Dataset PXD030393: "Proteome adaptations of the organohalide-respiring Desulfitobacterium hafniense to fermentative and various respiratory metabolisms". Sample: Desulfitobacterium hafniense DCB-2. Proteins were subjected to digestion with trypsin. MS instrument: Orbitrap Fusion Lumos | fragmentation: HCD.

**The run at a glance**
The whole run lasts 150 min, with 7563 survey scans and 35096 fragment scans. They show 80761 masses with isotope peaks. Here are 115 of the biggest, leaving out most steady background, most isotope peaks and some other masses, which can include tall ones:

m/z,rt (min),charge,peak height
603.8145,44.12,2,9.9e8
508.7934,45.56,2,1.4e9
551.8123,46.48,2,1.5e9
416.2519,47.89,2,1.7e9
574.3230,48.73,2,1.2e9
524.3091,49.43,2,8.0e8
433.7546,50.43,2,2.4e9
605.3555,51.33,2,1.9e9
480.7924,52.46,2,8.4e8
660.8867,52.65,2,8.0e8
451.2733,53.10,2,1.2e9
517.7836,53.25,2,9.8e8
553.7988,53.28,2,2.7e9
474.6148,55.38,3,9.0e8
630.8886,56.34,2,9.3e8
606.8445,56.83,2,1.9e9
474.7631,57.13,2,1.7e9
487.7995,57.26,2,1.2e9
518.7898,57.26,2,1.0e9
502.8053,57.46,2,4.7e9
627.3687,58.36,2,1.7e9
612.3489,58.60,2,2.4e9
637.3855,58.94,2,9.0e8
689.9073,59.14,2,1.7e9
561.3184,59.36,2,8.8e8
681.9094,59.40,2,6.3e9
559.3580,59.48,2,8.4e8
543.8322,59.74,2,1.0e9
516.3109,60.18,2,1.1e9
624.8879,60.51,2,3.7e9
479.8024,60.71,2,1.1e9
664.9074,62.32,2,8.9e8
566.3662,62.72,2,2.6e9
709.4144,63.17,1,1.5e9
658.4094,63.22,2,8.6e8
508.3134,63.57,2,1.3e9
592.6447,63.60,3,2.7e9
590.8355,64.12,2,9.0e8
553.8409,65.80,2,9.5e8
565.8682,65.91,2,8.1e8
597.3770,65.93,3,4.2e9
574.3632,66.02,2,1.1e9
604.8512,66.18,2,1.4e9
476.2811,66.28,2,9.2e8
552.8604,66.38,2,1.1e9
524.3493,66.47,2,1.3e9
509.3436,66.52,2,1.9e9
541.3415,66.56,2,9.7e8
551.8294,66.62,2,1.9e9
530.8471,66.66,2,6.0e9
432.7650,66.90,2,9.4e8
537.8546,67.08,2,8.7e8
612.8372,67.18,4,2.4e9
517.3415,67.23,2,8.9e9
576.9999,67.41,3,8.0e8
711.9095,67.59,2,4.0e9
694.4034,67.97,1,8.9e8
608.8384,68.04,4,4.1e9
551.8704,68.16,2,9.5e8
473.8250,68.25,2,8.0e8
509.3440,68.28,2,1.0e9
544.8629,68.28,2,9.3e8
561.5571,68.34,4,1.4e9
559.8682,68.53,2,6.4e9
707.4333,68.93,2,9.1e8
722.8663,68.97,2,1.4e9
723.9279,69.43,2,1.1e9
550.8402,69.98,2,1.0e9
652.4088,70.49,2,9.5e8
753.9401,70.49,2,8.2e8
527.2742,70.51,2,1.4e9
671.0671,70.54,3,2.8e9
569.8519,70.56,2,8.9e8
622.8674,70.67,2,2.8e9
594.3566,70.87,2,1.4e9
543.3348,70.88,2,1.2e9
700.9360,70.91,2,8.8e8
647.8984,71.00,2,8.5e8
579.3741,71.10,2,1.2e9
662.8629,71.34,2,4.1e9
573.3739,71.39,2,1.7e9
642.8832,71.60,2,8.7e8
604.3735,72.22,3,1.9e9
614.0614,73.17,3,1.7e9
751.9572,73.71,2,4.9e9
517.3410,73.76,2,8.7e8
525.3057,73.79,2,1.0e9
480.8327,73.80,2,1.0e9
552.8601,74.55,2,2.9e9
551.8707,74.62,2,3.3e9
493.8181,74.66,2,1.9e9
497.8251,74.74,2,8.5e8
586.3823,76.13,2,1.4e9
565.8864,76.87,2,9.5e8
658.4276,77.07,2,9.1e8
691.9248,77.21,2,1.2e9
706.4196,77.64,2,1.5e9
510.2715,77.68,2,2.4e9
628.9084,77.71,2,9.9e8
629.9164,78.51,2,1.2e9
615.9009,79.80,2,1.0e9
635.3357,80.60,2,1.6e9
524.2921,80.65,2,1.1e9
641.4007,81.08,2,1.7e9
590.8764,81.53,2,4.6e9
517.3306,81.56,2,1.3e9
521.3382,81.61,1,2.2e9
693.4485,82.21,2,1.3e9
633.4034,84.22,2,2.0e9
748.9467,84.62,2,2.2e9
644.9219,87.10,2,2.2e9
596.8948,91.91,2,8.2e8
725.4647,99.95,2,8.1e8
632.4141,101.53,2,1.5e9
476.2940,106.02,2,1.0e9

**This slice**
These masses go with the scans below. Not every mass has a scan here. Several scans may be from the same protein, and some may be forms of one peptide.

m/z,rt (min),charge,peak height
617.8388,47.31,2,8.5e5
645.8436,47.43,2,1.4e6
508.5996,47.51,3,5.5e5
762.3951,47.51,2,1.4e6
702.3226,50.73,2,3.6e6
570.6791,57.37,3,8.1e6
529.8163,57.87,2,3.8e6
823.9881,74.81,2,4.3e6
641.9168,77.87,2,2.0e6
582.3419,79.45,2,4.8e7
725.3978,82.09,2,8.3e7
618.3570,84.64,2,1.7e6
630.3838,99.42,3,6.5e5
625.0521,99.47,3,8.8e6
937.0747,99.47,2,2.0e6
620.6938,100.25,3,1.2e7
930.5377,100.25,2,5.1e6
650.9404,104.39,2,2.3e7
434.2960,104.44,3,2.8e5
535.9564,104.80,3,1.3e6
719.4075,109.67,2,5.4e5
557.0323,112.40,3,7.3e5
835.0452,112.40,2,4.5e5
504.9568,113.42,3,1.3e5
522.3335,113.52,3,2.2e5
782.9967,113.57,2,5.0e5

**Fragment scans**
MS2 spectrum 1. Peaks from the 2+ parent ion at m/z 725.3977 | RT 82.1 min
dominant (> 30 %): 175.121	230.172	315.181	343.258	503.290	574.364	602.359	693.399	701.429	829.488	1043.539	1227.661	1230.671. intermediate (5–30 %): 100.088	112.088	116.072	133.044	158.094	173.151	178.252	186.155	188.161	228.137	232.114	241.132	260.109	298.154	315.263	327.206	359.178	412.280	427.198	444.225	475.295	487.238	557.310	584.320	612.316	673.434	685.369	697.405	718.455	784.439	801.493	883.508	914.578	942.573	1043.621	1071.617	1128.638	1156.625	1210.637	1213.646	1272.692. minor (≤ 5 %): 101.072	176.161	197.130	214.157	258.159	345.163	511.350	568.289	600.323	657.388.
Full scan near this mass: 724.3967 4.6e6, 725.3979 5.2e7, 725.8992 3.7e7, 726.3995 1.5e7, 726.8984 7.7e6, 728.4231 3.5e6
Marked peaks:
175.121 y1+
343.258 b1+
503.290 b2+
602.359 b3+
701.429 b4+
829.488 b5+
942.573 b6+
1071.617 b7+
1128.638 b8+
158.094 y1-NH3+
258.159 y2-CH4SO+
315.181 y3-CH4SO+
444.225 y4-CH4SO+
557.310 y5-CH4SO+
685.369 y6-CH4SO+
784.439 y7-CH4SO+
883.508 y8-CH4SO+
1043.539 y9-CH4SO+
315.263 a1+
475.295 a2+
574.364 a3+
673.434 a4+
801.493 a5+
914.578 a6+
1043.621 a7+
693.399 precursor-CH4SO++
327.206 int VVQ
359.178 int C(+57.02)VV
487.238 int C(+57.02)VVQ
101.072 imm. Q
112.088 imm. R-NH3
133.044 imm. C(cam)
230.172 cleaved tag
Best hit: (+229.16)-LC(+57.02)VVQIEGM(+15.99)R
Reliability: 99%
Protein: 4Fe-4S ferredoxin, iron-sulphur binding, conserved site (Dhaf_3777, B8FRN3)

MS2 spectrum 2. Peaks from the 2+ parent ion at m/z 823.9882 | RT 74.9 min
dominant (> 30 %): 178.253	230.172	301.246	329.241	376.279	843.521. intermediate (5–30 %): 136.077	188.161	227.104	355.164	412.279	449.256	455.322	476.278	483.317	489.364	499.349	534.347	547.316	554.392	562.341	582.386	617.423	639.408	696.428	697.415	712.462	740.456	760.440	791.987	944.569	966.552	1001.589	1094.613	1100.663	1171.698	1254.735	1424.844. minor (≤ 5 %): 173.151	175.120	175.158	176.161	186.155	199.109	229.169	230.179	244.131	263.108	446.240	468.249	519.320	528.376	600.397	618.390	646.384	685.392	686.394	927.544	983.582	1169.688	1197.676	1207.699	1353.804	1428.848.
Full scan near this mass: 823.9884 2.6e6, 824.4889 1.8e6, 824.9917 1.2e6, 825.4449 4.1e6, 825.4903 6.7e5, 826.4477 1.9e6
Marked peaks:
376.279 y1+
489.364 y2+
617.423 y3+
843.521 y5+
944.569 y6+
1001.589 y7+
1100.663 y8+
1171.698 y9+
329.241 b1+
476.278 b2+
547.316 b3+
646.384 b4+
600.397 y3-NH3+
927.544 y6-NH3+
983.582 y7-H2O+
1254.735 y10-CH4SO+
412.279 b2-CH4SO+
483.317 b3-CH4SO+
582.386 b4-CH4SO+
639.408 b5-CH4SO+
685.392 b5-H2O+
740.456 b6-CH4SO+
966.552 b8-CH4SO+
1094.613 b9-CH4SO+
1207.699 b10-CH4SO+
301.246 a1+
519.320 a3+
618.390 a4+
791.987 precursor-CH4SO++
355.164 int PEQ
468.249 int PEQI
230.172 cleaved tag
Best hit: (+229.16)-VM(+15.99)AVGTPEQIK(+229.16)
Reliability: 99%
Protein: UvrABC system protein A (Dhaf_2265, B8FST5)

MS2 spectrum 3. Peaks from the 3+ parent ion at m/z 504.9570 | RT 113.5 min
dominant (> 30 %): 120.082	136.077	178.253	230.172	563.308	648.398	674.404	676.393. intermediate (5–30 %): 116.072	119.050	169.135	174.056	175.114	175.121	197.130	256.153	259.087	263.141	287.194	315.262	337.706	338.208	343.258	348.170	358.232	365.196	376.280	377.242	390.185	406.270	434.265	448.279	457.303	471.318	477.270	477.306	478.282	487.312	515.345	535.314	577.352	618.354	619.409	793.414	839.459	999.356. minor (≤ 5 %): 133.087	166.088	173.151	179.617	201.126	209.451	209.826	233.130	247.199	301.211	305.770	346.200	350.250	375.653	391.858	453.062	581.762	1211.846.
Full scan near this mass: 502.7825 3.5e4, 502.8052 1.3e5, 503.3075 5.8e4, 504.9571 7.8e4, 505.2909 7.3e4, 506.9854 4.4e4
Marked peaks:
175.121 y1+
365.196 y2+
478.282 y3+
577.352 y4+
674.404 y5+
337.706 y5++
377.242 b1+
563.308 b3+
676.393 b4+
839.459 b5+
348.170 y2-NH3+
535.314 a3+
648.398 a4+
169.135 int PV-CO
197.130 int PV
120.082 imm. F
136.077 imm. Y
230.172 cleaved tag
Best hit: (+229.16)-FEGIYPVLW(+3.99)R
Reliability: 90%
Protein: UvrABC system protein A (Dhaf_2265, B8FST5)

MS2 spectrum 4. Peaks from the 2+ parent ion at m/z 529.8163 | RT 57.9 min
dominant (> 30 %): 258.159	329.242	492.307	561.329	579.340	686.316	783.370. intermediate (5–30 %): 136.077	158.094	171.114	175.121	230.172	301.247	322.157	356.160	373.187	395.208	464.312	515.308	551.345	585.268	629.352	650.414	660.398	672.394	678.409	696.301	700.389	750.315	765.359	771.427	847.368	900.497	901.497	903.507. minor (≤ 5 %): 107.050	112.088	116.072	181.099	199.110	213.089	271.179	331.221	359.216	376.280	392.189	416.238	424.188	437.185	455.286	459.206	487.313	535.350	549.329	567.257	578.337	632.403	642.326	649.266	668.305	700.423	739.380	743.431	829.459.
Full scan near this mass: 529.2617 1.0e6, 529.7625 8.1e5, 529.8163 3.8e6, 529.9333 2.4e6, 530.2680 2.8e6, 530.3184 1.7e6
Marked peaks:
175.121 y1+
700.423 y7+
359.216 b1+
416.238 b2+
515.308 b3+
629.352 b4+
700.389 b5+
771.427 b6+
158.094 y1-NH3+
271.179 y2-NH3+
331.221 a1+
487.313 a3+
672.394 a5+
743.431 a6+
112.088 imm. R-NH3
230.172 cleaved tag
Best hit: (+229.16)-EGVNAALR
Reliability: 90%
Protein: Glyceraldehyde-3-phosphate dehydrogenase (Dhaf_2637, B8FW51)

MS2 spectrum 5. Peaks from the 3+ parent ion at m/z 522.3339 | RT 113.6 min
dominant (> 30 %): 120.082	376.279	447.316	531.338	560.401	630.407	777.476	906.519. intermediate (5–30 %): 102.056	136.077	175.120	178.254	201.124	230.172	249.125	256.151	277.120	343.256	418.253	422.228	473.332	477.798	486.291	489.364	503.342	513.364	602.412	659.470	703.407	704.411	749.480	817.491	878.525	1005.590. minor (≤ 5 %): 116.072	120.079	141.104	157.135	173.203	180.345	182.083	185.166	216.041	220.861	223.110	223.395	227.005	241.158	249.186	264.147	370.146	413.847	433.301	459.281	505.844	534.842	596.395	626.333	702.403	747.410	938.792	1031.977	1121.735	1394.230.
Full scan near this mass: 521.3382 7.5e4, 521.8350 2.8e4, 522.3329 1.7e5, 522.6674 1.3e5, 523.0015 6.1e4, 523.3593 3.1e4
Marked peaks:
376.279 y1+
447.316 y2+
560.401 y3+
659.470 y4+
418.253 b2+
531.338 b3+
630.407 b4+
777.476 b5+
906.519 b6+
1005.590 b7+
503.342 a3+
602.412 a4+
749.480 a5+
878.525 a6+
249.125 int FE-CO
277.120 int FE
102.056 imm. E
120.082 imm. F
230.172 cleaved tag
Best hit: (+229.16)-STLVFEVLAK(+229.16)
Reliability: 99%
Protein: UvrABC system protein A (Dhaf_2265, B8FST5)

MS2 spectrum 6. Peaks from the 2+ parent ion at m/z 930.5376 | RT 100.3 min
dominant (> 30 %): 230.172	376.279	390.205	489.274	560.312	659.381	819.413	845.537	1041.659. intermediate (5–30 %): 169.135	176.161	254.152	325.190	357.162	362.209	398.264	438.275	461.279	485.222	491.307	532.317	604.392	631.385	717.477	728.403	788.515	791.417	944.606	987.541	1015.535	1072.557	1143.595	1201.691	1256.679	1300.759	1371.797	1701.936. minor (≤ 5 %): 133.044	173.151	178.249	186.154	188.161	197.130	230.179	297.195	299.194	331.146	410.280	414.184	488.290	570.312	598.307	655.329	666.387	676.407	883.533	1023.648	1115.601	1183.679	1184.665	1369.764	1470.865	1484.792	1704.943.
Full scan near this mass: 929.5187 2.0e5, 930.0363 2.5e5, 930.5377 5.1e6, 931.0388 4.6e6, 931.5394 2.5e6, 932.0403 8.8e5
Marked peaks:
376.279 y1+
491.307 y2+
604.392 y3+
717.477 y4+
788.515 y5+
845.537 y6+
944.606 y7+
1041.659 y8+
1201.691 y9+
1300.759 y10+
1371.797 y11+
1470.865 y12+
390.205 b1+
489.274 b2+
560.312 b3+
659.381 b4+
819.413 b5+
1015.535 b7+
1072.557 b8+
1143.595 b9+
1256.679 b10+
1369.764 b11+
1484.792 b12+
1023.648 y8-H2O+
1183.679 y9-H2O+
1184.665 y9-NH3+
362.209 a1+
461.279 a2+
532.317 a3+
631.385 a4+
791.417 a5+
987.541 a7+
1115.601 a9+
169.135 int PV-CO
197.130 int PV
254.152 int PVG
325.190 int PVGA
331.146 int AVC(+57.02)
357.162 int VC(+57.02)P
414.184 int C(+57.02)PVG
438.275 int PVGAL
133.044 imm. C(cam)
230.172 cleaved tag
Best hit: (+229.16)-C(+57.02)VAVC(+57.02)PVGALIDK(+229.16)
Reliability: 99%
Protein: 4Fe-4S ferredoxin, iron-sulphur binding, conserved site (Dhaf_3777, B8FRN3)

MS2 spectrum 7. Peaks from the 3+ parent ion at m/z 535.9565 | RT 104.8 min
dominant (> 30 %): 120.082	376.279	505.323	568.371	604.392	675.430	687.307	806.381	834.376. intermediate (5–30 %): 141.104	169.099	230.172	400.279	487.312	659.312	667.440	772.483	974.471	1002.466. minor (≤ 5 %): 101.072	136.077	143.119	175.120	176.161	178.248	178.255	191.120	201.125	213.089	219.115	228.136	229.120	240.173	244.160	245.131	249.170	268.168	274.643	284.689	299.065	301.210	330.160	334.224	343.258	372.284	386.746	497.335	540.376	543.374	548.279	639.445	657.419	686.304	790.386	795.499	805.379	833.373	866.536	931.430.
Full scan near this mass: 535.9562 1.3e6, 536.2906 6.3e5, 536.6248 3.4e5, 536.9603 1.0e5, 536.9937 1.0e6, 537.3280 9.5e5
Marked peaks: nothing assigned
Best hit: no confident match

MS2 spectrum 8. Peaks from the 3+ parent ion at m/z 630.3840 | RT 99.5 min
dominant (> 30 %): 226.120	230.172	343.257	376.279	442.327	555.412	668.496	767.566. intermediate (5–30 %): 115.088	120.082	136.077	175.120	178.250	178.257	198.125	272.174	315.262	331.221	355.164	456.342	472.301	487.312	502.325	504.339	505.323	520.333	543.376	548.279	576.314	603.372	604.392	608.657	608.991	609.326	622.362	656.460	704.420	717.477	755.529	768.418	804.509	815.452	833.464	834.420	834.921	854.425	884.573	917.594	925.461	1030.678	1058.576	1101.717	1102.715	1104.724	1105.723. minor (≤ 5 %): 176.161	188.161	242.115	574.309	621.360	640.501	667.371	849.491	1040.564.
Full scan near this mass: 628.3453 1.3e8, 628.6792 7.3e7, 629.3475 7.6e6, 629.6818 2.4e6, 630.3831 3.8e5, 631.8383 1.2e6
Marked peaks:
376.279 y1+
504.339 y2+
667.371 y3+
768.418 y4+
343.257 b1+
442.327 b2+
555.412 b3+
668.496 b4+
767.566 b5+
487.312 y2-NH3+
315.262 a1+
640.501 a4+
355.164 int PQE
230.172 cleaved tag
Best hit: (+229.16)-IVLIVPQETM(+31.99)QK(+229.16)
Reliability: 90%
Protein: Transcriptional regulator, PadR-like family (Dhaf_0838, B8FX15)

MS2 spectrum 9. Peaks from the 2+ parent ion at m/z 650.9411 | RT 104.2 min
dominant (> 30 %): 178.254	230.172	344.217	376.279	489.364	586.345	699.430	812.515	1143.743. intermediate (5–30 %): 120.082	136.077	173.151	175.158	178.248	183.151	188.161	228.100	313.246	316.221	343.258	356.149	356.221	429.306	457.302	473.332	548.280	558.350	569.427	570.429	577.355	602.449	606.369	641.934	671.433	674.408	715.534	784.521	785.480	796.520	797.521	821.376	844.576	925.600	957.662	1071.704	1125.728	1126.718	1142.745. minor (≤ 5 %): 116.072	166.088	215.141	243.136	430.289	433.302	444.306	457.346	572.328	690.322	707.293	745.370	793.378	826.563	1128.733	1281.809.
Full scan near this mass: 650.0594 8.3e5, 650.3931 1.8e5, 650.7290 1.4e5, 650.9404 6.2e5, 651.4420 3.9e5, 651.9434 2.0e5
Marked peaks:
376.279 y1+
489.364 y2+
602.449 y3+
715.534 y4+
844.576 y5+
957.662 y6+
344.217 b1+
457.302 b2+
586.345 b3+
699.430 b4+
812.515 b5+
925.600 b6+
826.563 y5-H2O+
316.221 a1+
429.306 a2+
558.350 a3+
671.433 a4+
784.521 a5+
641.934 precursor-H2O++
215.141 int LE-CO
243.136 int LE
356.221 int LEL
230.172 cleaved tag
Best hit: (+229.16)-NLELLLK(+229.16)
Reliability: 99%
Protein: Glycosyl transferase family 2 (Dhaf_4188, B8FTV3)

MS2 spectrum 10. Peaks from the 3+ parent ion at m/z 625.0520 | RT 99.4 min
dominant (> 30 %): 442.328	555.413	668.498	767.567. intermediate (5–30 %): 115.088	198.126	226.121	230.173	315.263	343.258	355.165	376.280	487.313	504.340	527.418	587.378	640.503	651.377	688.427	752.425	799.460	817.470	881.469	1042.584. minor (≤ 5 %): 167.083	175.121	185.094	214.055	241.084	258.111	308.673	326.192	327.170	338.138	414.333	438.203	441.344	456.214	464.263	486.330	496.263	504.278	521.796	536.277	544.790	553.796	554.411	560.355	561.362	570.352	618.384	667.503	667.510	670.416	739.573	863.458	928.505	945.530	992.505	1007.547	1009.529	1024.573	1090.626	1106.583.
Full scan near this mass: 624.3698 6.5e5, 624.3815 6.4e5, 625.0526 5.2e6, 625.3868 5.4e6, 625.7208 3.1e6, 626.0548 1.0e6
Against scan 8, this peptide measures about 16.00 Da lighter. Shared peaks include that scan's b1+, b2+, b3+, b4+, b5+, y1+ and y2+. Shifted by that mass: scan 8's y3+ to 651.377, y4+ to 752.425.
Marked peaks:
376.280 y1+
504.340 y2+
651.377 y3+
326.192 y3++
752.425 y4+
881.469 y5+
1009.529 y6+
1106.583 y7+
553.796 y7++
343.258 b1+
442.328 b2+
555.413 b3+
668.498 b4+
767.567 b5+
486.330 y2-H2O+
487.313 y2-NH3+
587.378 y3-CH4SO+
688.427 y4-CH4SO+
817.470 y5-CH4SO+
863.458 y5-H2O+
945.530 y6-CH4SO+
992.505 y6-NH3+
496.263 y6-H2O++
1042.584 y7-CH4SO+
521.796 y7-CH4SO++
544.790 y7-H2O++
315.263 a1+
414.333 a2+
527.418 a3+
640.503 a4+
739.573 a5+
198.126 int PQ-CO
226.121 int PQ
258.111 int QE
355.165 int PQE
456.214 int PQET
230.173 cleaved tag
Best hit: (+229.16)-IVLIVPQETM(+15.99)QK(+229.16)
Reliability: 99%
Protein: Transcriptional regulator, PadR-like family (Dhaf_0838, B8FX15)

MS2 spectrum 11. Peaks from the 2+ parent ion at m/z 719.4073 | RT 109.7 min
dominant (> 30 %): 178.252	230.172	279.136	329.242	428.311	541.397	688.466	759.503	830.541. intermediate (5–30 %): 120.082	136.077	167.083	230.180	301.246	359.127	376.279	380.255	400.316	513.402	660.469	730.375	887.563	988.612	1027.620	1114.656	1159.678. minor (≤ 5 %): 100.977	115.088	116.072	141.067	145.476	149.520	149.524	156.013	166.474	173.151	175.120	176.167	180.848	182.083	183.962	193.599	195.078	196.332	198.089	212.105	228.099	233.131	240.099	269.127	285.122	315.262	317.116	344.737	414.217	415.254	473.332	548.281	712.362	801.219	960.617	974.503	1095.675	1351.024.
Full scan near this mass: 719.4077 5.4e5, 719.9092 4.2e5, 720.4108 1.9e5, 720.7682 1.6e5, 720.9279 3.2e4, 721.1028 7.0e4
Marked peaks:
182.083 y1+
279.136 y2+
329.242 b1+
428.311 b2+
541.397 b3+
688.466 b4+
759.503 b5+
830.541 b6+
887.563 b7+
988.612 b8+
1159.678 b10+
1027.620 b9-H2O+
301.246 a1+
400.316 a2+
513.402 a3+
660.469 a4+
960.617 a8+
212.105 int NP
269.127 int GNP
120.082 imm. F
136.077 imm. Y
230.172 cleaved tag
Best hit: (+229.16)-VVIFAAGTGNPY
Reliability: 99%
Protein: Uridylate kinase (pyrH, Q24UF9)

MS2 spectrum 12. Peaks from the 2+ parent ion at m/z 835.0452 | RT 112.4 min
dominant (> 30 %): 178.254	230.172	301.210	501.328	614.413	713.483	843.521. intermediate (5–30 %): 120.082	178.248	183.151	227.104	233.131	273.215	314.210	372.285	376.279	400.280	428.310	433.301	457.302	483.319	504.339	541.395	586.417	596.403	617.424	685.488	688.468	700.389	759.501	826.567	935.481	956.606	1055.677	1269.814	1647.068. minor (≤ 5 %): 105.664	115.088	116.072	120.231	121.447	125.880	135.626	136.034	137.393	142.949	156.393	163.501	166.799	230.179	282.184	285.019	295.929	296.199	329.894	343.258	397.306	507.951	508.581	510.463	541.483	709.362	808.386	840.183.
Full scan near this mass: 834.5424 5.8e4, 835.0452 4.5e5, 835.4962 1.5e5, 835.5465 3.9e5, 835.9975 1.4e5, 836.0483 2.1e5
Marked peaks:
376.279 y1+
433.301 y2+
504.339 y3+
617.424 y4+
843.521 y6+
956.606 y7+
1055.677 y8+
1269.814 y10+
301.210 b1+
400.280 b2+
501.328 b3+
614.413 b4+
713.483 b5+
826.567 b6+
483.319 b3-H2O+
596.403 b4-H2O+
273.215 a1+
372.285 a2+
586.417 a4+
685.488 a5+
227.104 int PE
296.199 int VTL-H2O
314.210 int VTL
230.172 cleaved tag
Best hit: (+229.16)-AVTLVIPELAGK(+229.16)
Reliability: 99%
Protein: Glyceraldehyde-3-phosphate dehydrogenase (Dhaf_2637, B8FW51)

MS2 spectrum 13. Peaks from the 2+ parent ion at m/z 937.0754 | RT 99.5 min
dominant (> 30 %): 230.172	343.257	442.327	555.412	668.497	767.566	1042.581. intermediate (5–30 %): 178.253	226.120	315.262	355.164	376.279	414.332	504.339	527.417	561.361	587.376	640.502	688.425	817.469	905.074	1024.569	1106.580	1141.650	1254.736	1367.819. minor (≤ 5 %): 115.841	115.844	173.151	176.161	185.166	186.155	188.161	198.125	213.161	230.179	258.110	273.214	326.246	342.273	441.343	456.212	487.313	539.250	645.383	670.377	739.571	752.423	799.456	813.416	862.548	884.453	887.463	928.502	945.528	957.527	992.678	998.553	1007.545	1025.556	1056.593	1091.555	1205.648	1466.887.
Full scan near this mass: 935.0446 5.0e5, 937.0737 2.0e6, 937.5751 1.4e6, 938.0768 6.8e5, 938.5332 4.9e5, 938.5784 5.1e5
The same neutral mass as scan 10, in a different charge state and at about the same time. The peaks in common include scan 10's b2+, b3+, b4+, b5+, y1+, y2+, y4+ and y7+.
Marked peaks:
376.279 y1+
504.339 y2+
752.423 y4+
1106.580 y7+
1205.648 y8+
343.257 b1+
442.327 b2+
555.412 b3+
668.497 b4+
767.566 b5+
992.678 b7+
487.313 y2-NH3+
587.376 y3-CH4SO+
688.425 y4-CH4SO+
817.469 y5-CH4SO+
945.528 y6-CH4SO+
1042.581 y7-CH4SO+
1141.650 y8-CH4SO+
1254.736 y9-CH4SO+
1367.819 y10-CH4SO+
1466.887 y11-CH4SO+
315.262 a1+
414.332 a2+
527.417 a3+
640.502 a4+
739.571 a5+
905.074 precursor-CH4SO++
185.166 int VL-CO
198.125 int PQ-CO
213.161 int VL
226.120 int PQ
258.110 int QE
326.246 int VLI
355.164 int PQE
456.212 int PQET
230.172 cleaved tag
Best hit: (+229.16)-IVLIVPQETM(+15.99)QK(+229.16)
Reliability: 99%
Protein: Transcriptional regulator, PadR-like family (Dhaf_0838, B8FX15)

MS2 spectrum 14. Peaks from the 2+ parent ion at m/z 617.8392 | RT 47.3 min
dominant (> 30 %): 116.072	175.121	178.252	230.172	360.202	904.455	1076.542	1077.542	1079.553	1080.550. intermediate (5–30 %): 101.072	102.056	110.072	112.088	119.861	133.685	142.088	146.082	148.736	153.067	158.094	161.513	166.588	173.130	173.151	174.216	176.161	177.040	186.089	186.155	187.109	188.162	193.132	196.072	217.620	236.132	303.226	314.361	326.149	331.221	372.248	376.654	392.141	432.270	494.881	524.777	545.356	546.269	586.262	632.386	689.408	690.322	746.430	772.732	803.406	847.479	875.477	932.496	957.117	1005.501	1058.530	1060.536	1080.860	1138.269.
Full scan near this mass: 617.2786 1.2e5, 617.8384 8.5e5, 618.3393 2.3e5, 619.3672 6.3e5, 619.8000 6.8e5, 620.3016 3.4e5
Marked peaks:
175.121 y1+
360.202 y3+
546.269 y5+
690.322 y7+
803.406 y8+
904.455 y9+
331.221 b1+
432.270 b2+
545.356 b3+
632.386 b4+
689.408 b5+
746.430 b6+
875.477 b7+
932.496 b8+
158.094 y1-NH3+
586.262 y6-NH3+
303.226 a1+
847.479 a7+
101.072 imm. Q
102.056 imm. E
112.088 imm. R-NH3
230.172 cleaved tag
Best hit: (+229.16)-TTLSGGEGQR
Reliability: 99%
Protein: UvrABC system protein A (Dhaf_2265, B8FST5)

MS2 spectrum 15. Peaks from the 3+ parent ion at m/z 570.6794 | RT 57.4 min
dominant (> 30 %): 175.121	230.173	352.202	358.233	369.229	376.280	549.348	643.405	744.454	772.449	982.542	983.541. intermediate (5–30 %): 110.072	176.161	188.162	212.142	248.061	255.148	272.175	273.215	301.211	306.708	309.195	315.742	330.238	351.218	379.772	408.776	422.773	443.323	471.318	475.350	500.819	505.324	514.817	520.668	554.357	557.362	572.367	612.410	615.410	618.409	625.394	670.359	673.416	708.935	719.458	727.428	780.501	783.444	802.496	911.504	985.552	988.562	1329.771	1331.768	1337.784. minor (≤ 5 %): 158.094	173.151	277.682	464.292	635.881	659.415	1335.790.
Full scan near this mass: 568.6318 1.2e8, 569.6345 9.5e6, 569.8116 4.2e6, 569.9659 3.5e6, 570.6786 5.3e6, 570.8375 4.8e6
Marked peaks:
376.280 y1+
505.324 y2+
618.409 y3+
719.458 y4+
301.211 b1+
422.773 b4++
802.496 y5-CH4SO+
988.562 y7-CH4SO+
273.215 a1+
549.348 precursor-CH4SO+++
230.173 cleaved tag
Best hit: (+229.16)-AK(+229.16)GEM(+15.99)TIEK(+229.16)
Reliability: 90%
Protein: PEGA domain-containing protein (Dhaf_4294, B8FUM9)

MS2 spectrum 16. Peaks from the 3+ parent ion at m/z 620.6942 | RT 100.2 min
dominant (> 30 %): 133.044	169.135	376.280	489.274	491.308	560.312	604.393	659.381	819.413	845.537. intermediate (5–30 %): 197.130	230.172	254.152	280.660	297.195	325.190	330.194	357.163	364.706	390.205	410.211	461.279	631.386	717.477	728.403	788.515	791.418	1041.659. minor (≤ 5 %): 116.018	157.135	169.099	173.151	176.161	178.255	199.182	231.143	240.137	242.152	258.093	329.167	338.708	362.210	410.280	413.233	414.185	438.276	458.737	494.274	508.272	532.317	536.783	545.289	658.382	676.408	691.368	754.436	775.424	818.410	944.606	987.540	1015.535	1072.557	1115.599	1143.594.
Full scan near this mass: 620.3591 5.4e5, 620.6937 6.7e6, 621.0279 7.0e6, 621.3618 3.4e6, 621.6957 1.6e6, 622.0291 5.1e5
The same neutral mass as scan 6, in a different charge state and at about the same time. Shared peaks include scan 6's y1+, y2+, y3+, y4+, y5+, y6+, y7+ and y8+.
Marked peaks:
376.280 y1+
491.308 y2+
604.393 y3+
717.477 y4+
788.515 y5+
845.537 y6+
944.606 y7+
1041.659 y8+
390.205 b1+
489.274 b2+
560.312 b3+
659.381 b4+
819.413 b5+
1015.535 b7+
1072.557 b8+
1143.594 b9+
362.210 a1+
461.279 a2+
532.317 a3+
631.386 a4+
791.418 a5+
987.540 a7+
1115.599 a9+
169.135 int PV-CO
197.130 int PV
242.152 int GAL
254.152 int PVG
258.093 int C(+57.02)P
325.190 int PVGA
357.163 int VC(+57.02)P
414.185 int C(+57.02)PVG
438.276 int PVGAL
133.044 imm. C(cam)
230.172 cleaved tag
Best hit: (+229.16)-C(+57.02)VAVC(+57.02)PVGALIDK(+229.16)
Reliability: 99%
Protein: 4Fe-4S ferredoxin, iron-sulphur binding, conserved site (Dhaf_3777, B8FRN3)

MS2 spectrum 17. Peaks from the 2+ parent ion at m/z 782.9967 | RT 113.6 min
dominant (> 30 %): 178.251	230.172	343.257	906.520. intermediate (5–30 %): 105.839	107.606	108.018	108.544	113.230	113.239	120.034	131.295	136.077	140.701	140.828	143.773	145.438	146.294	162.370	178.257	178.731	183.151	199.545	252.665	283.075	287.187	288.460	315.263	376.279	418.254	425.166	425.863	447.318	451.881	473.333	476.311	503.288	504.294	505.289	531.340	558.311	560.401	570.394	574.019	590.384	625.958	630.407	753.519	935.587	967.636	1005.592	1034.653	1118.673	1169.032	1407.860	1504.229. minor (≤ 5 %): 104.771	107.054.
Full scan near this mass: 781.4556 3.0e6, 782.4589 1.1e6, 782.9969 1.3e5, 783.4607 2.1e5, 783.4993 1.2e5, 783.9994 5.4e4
Same neutral mass as scan 5, at another charge and at about the same time. The peaks in common include that scan's b2+, b3+, b4+, b6+, b7+, y1+, y2+ and y3+.
Marked peaks:
376.279 y1+
447.318 y2+
560.401 y3+
935.587 y6+
1034.653 y7+
418.254 b2+
531.340 b3+
630.407 b4+
906.520 b6+
1005.592 b7+
1118.673 b8+
230.172 cleaved tag
Best hit: (+229.16)-STLVFEVLAK(+229.16)
Reliability: 99%
Protein: UvrABC system protein A (Dhaf_2265, B8FST5)

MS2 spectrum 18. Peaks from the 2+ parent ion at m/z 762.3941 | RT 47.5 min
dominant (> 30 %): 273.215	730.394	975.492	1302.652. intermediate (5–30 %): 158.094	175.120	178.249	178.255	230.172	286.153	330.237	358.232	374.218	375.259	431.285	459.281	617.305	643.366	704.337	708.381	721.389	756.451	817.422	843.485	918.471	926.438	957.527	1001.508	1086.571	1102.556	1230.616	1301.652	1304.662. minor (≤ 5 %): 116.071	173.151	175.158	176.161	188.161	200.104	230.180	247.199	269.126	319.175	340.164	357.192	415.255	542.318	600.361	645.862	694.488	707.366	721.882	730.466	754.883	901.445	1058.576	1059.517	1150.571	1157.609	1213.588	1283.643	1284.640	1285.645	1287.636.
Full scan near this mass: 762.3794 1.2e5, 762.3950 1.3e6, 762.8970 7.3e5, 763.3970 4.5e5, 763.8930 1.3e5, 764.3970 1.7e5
Marked peaks:
175.120 y1+
374.218 y3+
617.305 y6+
704.337 y7+
817.422 y8+
918.471 y9+
358.232 b1+
459.281 b2+
707.366 b4+
1150.571 b9+
158.094 y1-NH3+
286.153 y2-NH3+
357.192 y3-NH3+
901.445 y9-NH3+
1001.508 y10-CH4SO+
1102.556 y11-CH4SO+
542.318 b3-CH4SO+
643.366 b4-CH4SO+
756.451 b5-CH4SO+
843.485 b6-CH4SO+
957.527 b8-CH4SO+
1086.571 b9-CH4SO+
1157.609 b10-CH4SO+
330.237 a1+
431.285 a2+
730.394 precursor-CH4SO++
230.172 cleaved tag
Best hit: (+229.16)-QTM(+15.99)TLSGGEAQR
Reliability: 99%
Protein: UvrABC system protein A (Dhaf_2265, B8FST5)

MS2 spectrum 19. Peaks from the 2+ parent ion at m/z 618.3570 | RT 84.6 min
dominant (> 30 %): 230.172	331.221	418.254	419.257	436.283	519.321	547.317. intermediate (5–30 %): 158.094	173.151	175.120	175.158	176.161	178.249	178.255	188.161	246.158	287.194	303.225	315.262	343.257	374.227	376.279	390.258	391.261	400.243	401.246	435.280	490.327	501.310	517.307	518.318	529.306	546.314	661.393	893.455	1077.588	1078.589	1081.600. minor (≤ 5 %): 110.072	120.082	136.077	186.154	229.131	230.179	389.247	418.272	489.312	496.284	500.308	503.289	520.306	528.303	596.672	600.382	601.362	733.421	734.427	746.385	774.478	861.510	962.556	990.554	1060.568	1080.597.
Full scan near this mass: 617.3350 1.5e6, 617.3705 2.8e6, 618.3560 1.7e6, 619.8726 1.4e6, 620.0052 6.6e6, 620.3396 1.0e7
Marked peaks:
175.120 y1+
246.158 y2+
746.385 y7+
893.455 y8+
343.257 b1+
490.327 b2+
661.393 b4+
774.478 b5+
861.510 b6+
990.554 b7+
158.094 y1-NH3+
229.131 y2-NH3+
315.262 a1+
962.556 a7+
120.082 imm. F
230.172 cleaved tag
Best hit: (+229.16)-IFGNLSEAR
Reliability: 90%
Protein: UvrABC system protein A (Dhaf_2265, B8FST5)

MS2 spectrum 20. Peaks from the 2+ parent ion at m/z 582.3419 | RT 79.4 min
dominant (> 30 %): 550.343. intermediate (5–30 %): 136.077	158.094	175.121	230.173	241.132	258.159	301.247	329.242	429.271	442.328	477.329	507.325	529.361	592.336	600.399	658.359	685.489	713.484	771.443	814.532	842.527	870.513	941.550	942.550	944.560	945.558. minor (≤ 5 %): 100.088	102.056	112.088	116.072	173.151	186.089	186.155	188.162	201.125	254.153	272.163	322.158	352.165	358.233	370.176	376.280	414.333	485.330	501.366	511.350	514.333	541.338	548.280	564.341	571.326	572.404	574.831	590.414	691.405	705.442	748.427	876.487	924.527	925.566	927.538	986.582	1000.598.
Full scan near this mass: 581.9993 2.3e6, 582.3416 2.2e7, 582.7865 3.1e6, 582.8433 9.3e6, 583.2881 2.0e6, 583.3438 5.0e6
Marked peaks:
175.121 y1+
322.158 y2+
329.242 b1+
442.328 b2+
529.361 b3+
600.399 b4+
713.484 b5+
842.527 b6+
158.094 y1-NH3+
258.159 y2-CH4SO+
571.326 y5-CH4SO+
658.359 y6-CH4SO+
771.443 y7-CH4SO+
511.350 b3-H2O+
925.566 b7-CH4SO+
301.247 a1+
414.333 a2+
501.366 a3+
572.404 a4+
685.489 a5+
814.532 a6+
550.343 precursor-CH4SO++
254.153 int LSA-H2O
272.163 int LSA
102.056 imm. E
112.088 imm. R-NH3
230.173 cleaved tag
Best hit: (+229.16)-VLSAIEM(+15.99)R
Reliability: 99%
Protein: Uridylate kinase (pyrH, Q24UF9)

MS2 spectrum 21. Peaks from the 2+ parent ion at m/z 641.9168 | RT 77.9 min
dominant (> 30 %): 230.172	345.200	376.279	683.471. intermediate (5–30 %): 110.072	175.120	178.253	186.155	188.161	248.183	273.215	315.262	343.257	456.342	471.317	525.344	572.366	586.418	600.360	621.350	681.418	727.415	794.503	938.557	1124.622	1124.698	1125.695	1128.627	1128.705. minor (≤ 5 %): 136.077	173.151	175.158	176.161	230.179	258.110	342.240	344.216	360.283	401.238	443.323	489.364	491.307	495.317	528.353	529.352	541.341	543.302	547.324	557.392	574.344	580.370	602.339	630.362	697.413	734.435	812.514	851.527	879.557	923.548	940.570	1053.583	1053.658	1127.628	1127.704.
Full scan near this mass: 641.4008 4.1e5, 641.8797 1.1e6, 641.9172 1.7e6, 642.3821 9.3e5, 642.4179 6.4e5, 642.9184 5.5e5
Marked peaks:
376.279 y1+
489.364 y2+
586.418 y3+
683.471 y4+
342.240 y4++
812.514 y5+
940.570 y6+
343.257 b1+
471.317 b2+
600.360 b3+
697.413 b4+
794.503 y5-H2O+
923.548 y6-NH3+
315.262 a1+
443.323 a2+
572.366 a3+
258.110 int QE
230.172 cleaved tag
Best hit: (+229.16)-LQEPPLK(+229.16)
Reliability: 99%
Protein: Molybdopterin oxidoreductase (Dhaf_2348, B8FTE5)

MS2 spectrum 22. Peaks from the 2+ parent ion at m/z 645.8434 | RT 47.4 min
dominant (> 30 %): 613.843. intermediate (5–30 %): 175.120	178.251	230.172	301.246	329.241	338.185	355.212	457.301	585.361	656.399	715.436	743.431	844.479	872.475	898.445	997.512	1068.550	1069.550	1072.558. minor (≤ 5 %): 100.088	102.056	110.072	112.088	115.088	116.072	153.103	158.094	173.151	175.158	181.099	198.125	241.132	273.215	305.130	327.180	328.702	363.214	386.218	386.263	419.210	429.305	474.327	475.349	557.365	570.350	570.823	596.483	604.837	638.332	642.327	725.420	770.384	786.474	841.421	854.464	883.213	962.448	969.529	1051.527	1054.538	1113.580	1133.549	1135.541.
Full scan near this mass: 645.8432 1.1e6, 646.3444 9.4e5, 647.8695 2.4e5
Marked peaks:
175.120 y1+
419.210 y3+
962.448 y9+
329.241 b1+
386.263 b2+
457.301 b3+
585.361 b4+
656.399 b5+
743.431 b6+
872.475 b7+
969.529 b8+
158.094 y1-NH3+
305.130 y2-NH3+
355.212 y3-CH4SO+
642.327 y6-CH4SO+
770.384 y7-CH4SO+
841.421 y8-CH4SO+
898.445 y9-CH4SO+
725.420 b6-H2O+
854.464 b7-H2O+
301.246 a1+
429.305 a3+
557.365 a4+
715.436 a6+
844.479 a7+
613.843 precursor-CH4SO++
102.056 imm. E
112.088 imm. R-NH3
230.172 cleaved tag
Best hit: (+229.16)-VGAQASEPM(+15.99)R
Reliability: 98%
Protein: Glycosyl transferase family 2 (Dhaf_4188, B8FTV3)

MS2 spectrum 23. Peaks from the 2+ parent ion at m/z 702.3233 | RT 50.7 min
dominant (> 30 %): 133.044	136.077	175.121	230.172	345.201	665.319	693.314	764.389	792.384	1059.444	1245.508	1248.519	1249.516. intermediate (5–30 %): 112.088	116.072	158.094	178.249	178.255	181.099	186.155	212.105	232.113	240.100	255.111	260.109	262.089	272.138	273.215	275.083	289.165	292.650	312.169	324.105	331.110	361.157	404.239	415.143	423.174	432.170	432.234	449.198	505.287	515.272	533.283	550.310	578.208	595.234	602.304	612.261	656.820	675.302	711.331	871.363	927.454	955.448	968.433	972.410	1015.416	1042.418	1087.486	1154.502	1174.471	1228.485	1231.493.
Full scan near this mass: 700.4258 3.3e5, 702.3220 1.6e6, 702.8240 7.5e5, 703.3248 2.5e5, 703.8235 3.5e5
Marked peaks:
175.121 y1+
289.165 y2+
449.198 y3+
612.261 y4+
711.331 y5+
871.363 y6+
972.410 y7+
1059.444 y8+
345.201 b1+
432.234 b2+
533.283 b3+
693.314 b4+
792.384 b5+
955.448 b6+
158.094 y1-NH3+
272.138 y2-NH3+
432.170 y3-NH3+
595.234 y4-NH3+
1042.418 y8-NH3+
515.272 b3-H2O+
675.302 b4-H2O+
404.239 a2+
505.287 a3+
665.319 a4+
764.389 a5+
927.454 a6+
232.113 int C(+57.02)V-CO
260.109 int C(+57.02)V
262.089 int TC(+57.02)
275.083 int C(+57.02)N
324.105 int YC(+57.02)
361.157 int TC(+57.02)V
423.174 int C(+57.02)VY
112.088 imm. R-NH3
133.044 imm. C(cam)
136.077 imm. Y
230.172 cleaved tag
Best hit: (+229.16)-DSTC(+57.02)VYC(+57.02)NR
Reliability: 99%
Protein: 4Fe-4S ferredoxin, iron-sulphur binding, conserved site (Dhaf_3777, B8FRN3)

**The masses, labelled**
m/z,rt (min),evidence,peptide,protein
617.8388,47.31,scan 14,(+229.16)-TTLSGGEGQR,UvrABC system protein A (B8FST5)
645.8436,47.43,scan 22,(+229.16)-VGAQASEPM(+15.99)R,Glycosyl transferase family 2 (B8FTV3)
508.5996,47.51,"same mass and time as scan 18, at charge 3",(+229.16)-QTM(+15.99)TLSGGEAQR,UvrABC system protein A (B8FST5)
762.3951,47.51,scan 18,(+229.16)-QTM(+15.99)TLSGGEAQR,UvrABC system protein A (B8FST5)
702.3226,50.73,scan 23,(+229.16)-DSTC(+57.02)VYC(+57.02)NR,"4Fe-4S ferredoxin, iron-sulphur binding, conserved site (B8FRN3)"
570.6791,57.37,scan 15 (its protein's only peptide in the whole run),(+229.16)-AK(+229.16)GEM(+15.99)TIEK(+229.16),PEGA domain-containing protein (B8FUM9) (rests on one peptide)
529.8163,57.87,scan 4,(+229.16)-EGVNAALR,Glyceraldehyde-3-phosphate dehydrogenase (B8FW51)
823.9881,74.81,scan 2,(+229.16)-VM(+15.99)AVGTPEQIK(+229.16),UvrABC system protein A (B8FST5)
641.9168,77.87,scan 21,(+229.16)-LQEPPLK(+229.16),Molybdopterin oxidoreductase (B8FTE5)
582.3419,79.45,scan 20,(+229.16)-VLSAIEM(+15.99)R,pyrH
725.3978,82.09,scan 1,(+229.16)-LC(+57.02)VVQIEGM(+15.99)R,"4Fe-4S ferredoxin, iron-sulphur binding, conserved site (B8FRN3)"
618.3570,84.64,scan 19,(+229.16)-IFGNLSEAR,UvrABC system protein A (B8FST5)
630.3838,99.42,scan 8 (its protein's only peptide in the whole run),(+229.16)-IVLIVPQETM(+31.99)QK(+229.16),"Transcriptional regulator, PadR-like family (B8FX15) (rests on one peptide)"
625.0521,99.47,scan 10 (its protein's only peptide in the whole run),(+229.16)-IVLIVPQETM(+15.99)QK(+229.16),"Transcriptional regulator, PadR-like family (B8FX15) (rests on one peptide)"
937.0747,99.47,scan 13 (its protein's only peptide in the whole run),(+229.16)-IVLIVPQETM(+15.99)QK(+229.16),"Transcriptional regulator, PadR-like family (B8FX15) (rests on one peptide)"
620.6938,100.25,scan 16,(+229.16)-C(+57.02)VAVC(+57.02)PVGALIDK(+229.16),"4Fe-4S ferredoxin, iron-sulphur binding, conserved site (B8FRN3)"
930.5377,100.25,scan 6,(+229.16)-C(+57.02)VAVC(+57.02)PVGALIDK(+229.16),"4Fe-4S ferredoxin, iron-sulphur binding, conserved site (B8FRN3)"
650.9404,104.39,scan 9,(+229.16)-NLELLLK(+229.16),Glycosyl transferase family 2 (B8FTV3)
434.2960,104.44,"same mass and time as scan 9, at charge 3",(+229.16)-NLELLLK(+229.16),Glycosyl transferase family 2 (B8FTV3)
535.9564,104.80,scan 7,unassigned,-
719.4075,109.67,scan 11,(+229.16)-VVIFAAGTGNPY,pyrH
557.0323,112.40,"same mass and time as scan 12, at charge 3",(+229.16)-AVTLVIPELAGK(+229.16),Glyceraldehyde-3-phosphate dehydrogenase (B8FW51)
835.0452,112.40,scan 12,(+229.16)-AVTLVIPELAGK(+229.16),Glyceraldehyde-3-phosphate dehydrogenase (B8FW51)
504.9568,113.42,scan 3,(+229.16)-FEGIYPVLW(+3.99)R,UvrABC system protein A (B8FST5)
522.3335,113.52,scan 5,(+229.16)-STLVFEVLAK(+229.16),UvrABC system protein A (B8FST5)
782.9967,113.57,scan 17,(+229.16)-STLVFEVLAK(+229.16),UvrABC system protein A (B8FST5)

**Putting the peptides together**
- Scans 1, 6, 16 and 23: 3 peptides of 4Fe-4S ferredoxin, iron-sulphur binding, conserved site (Dhaf_3777, B8FRN3). These scans cover residues 49-58 and 188-209 of its 310 residues.
- Scans 2, 3, 5, 14, 17, 18 and 19: 6 peptides of UvrABC system protein A (Dhaf_2265, B8FST5). These scans cover residues 266-275, 375-386, 536-545, 598-606, 712-721 and 799-809 of its 820 residues.
- Scans 4 and 12: 2 peptides of Glyceraldehyde-3-phosphate dehydrogenase (Dhaf_2637, B8FW51). These scans cover residues 216-227 and 256-263 of its 336 residues.
- Scans 9 and 22: 2 peptides of Glycosyl transferase family 2 (Dhaf_4188, B8FTV3). These scans cover residues 186-192 and 472-481 of its 644 residues.
- Scans 11 and 20: 2 peptides of Uridylate kinase (pyrH, Q24UF9). These scans cover residues 101-108 and 128-139 of its 240 residues.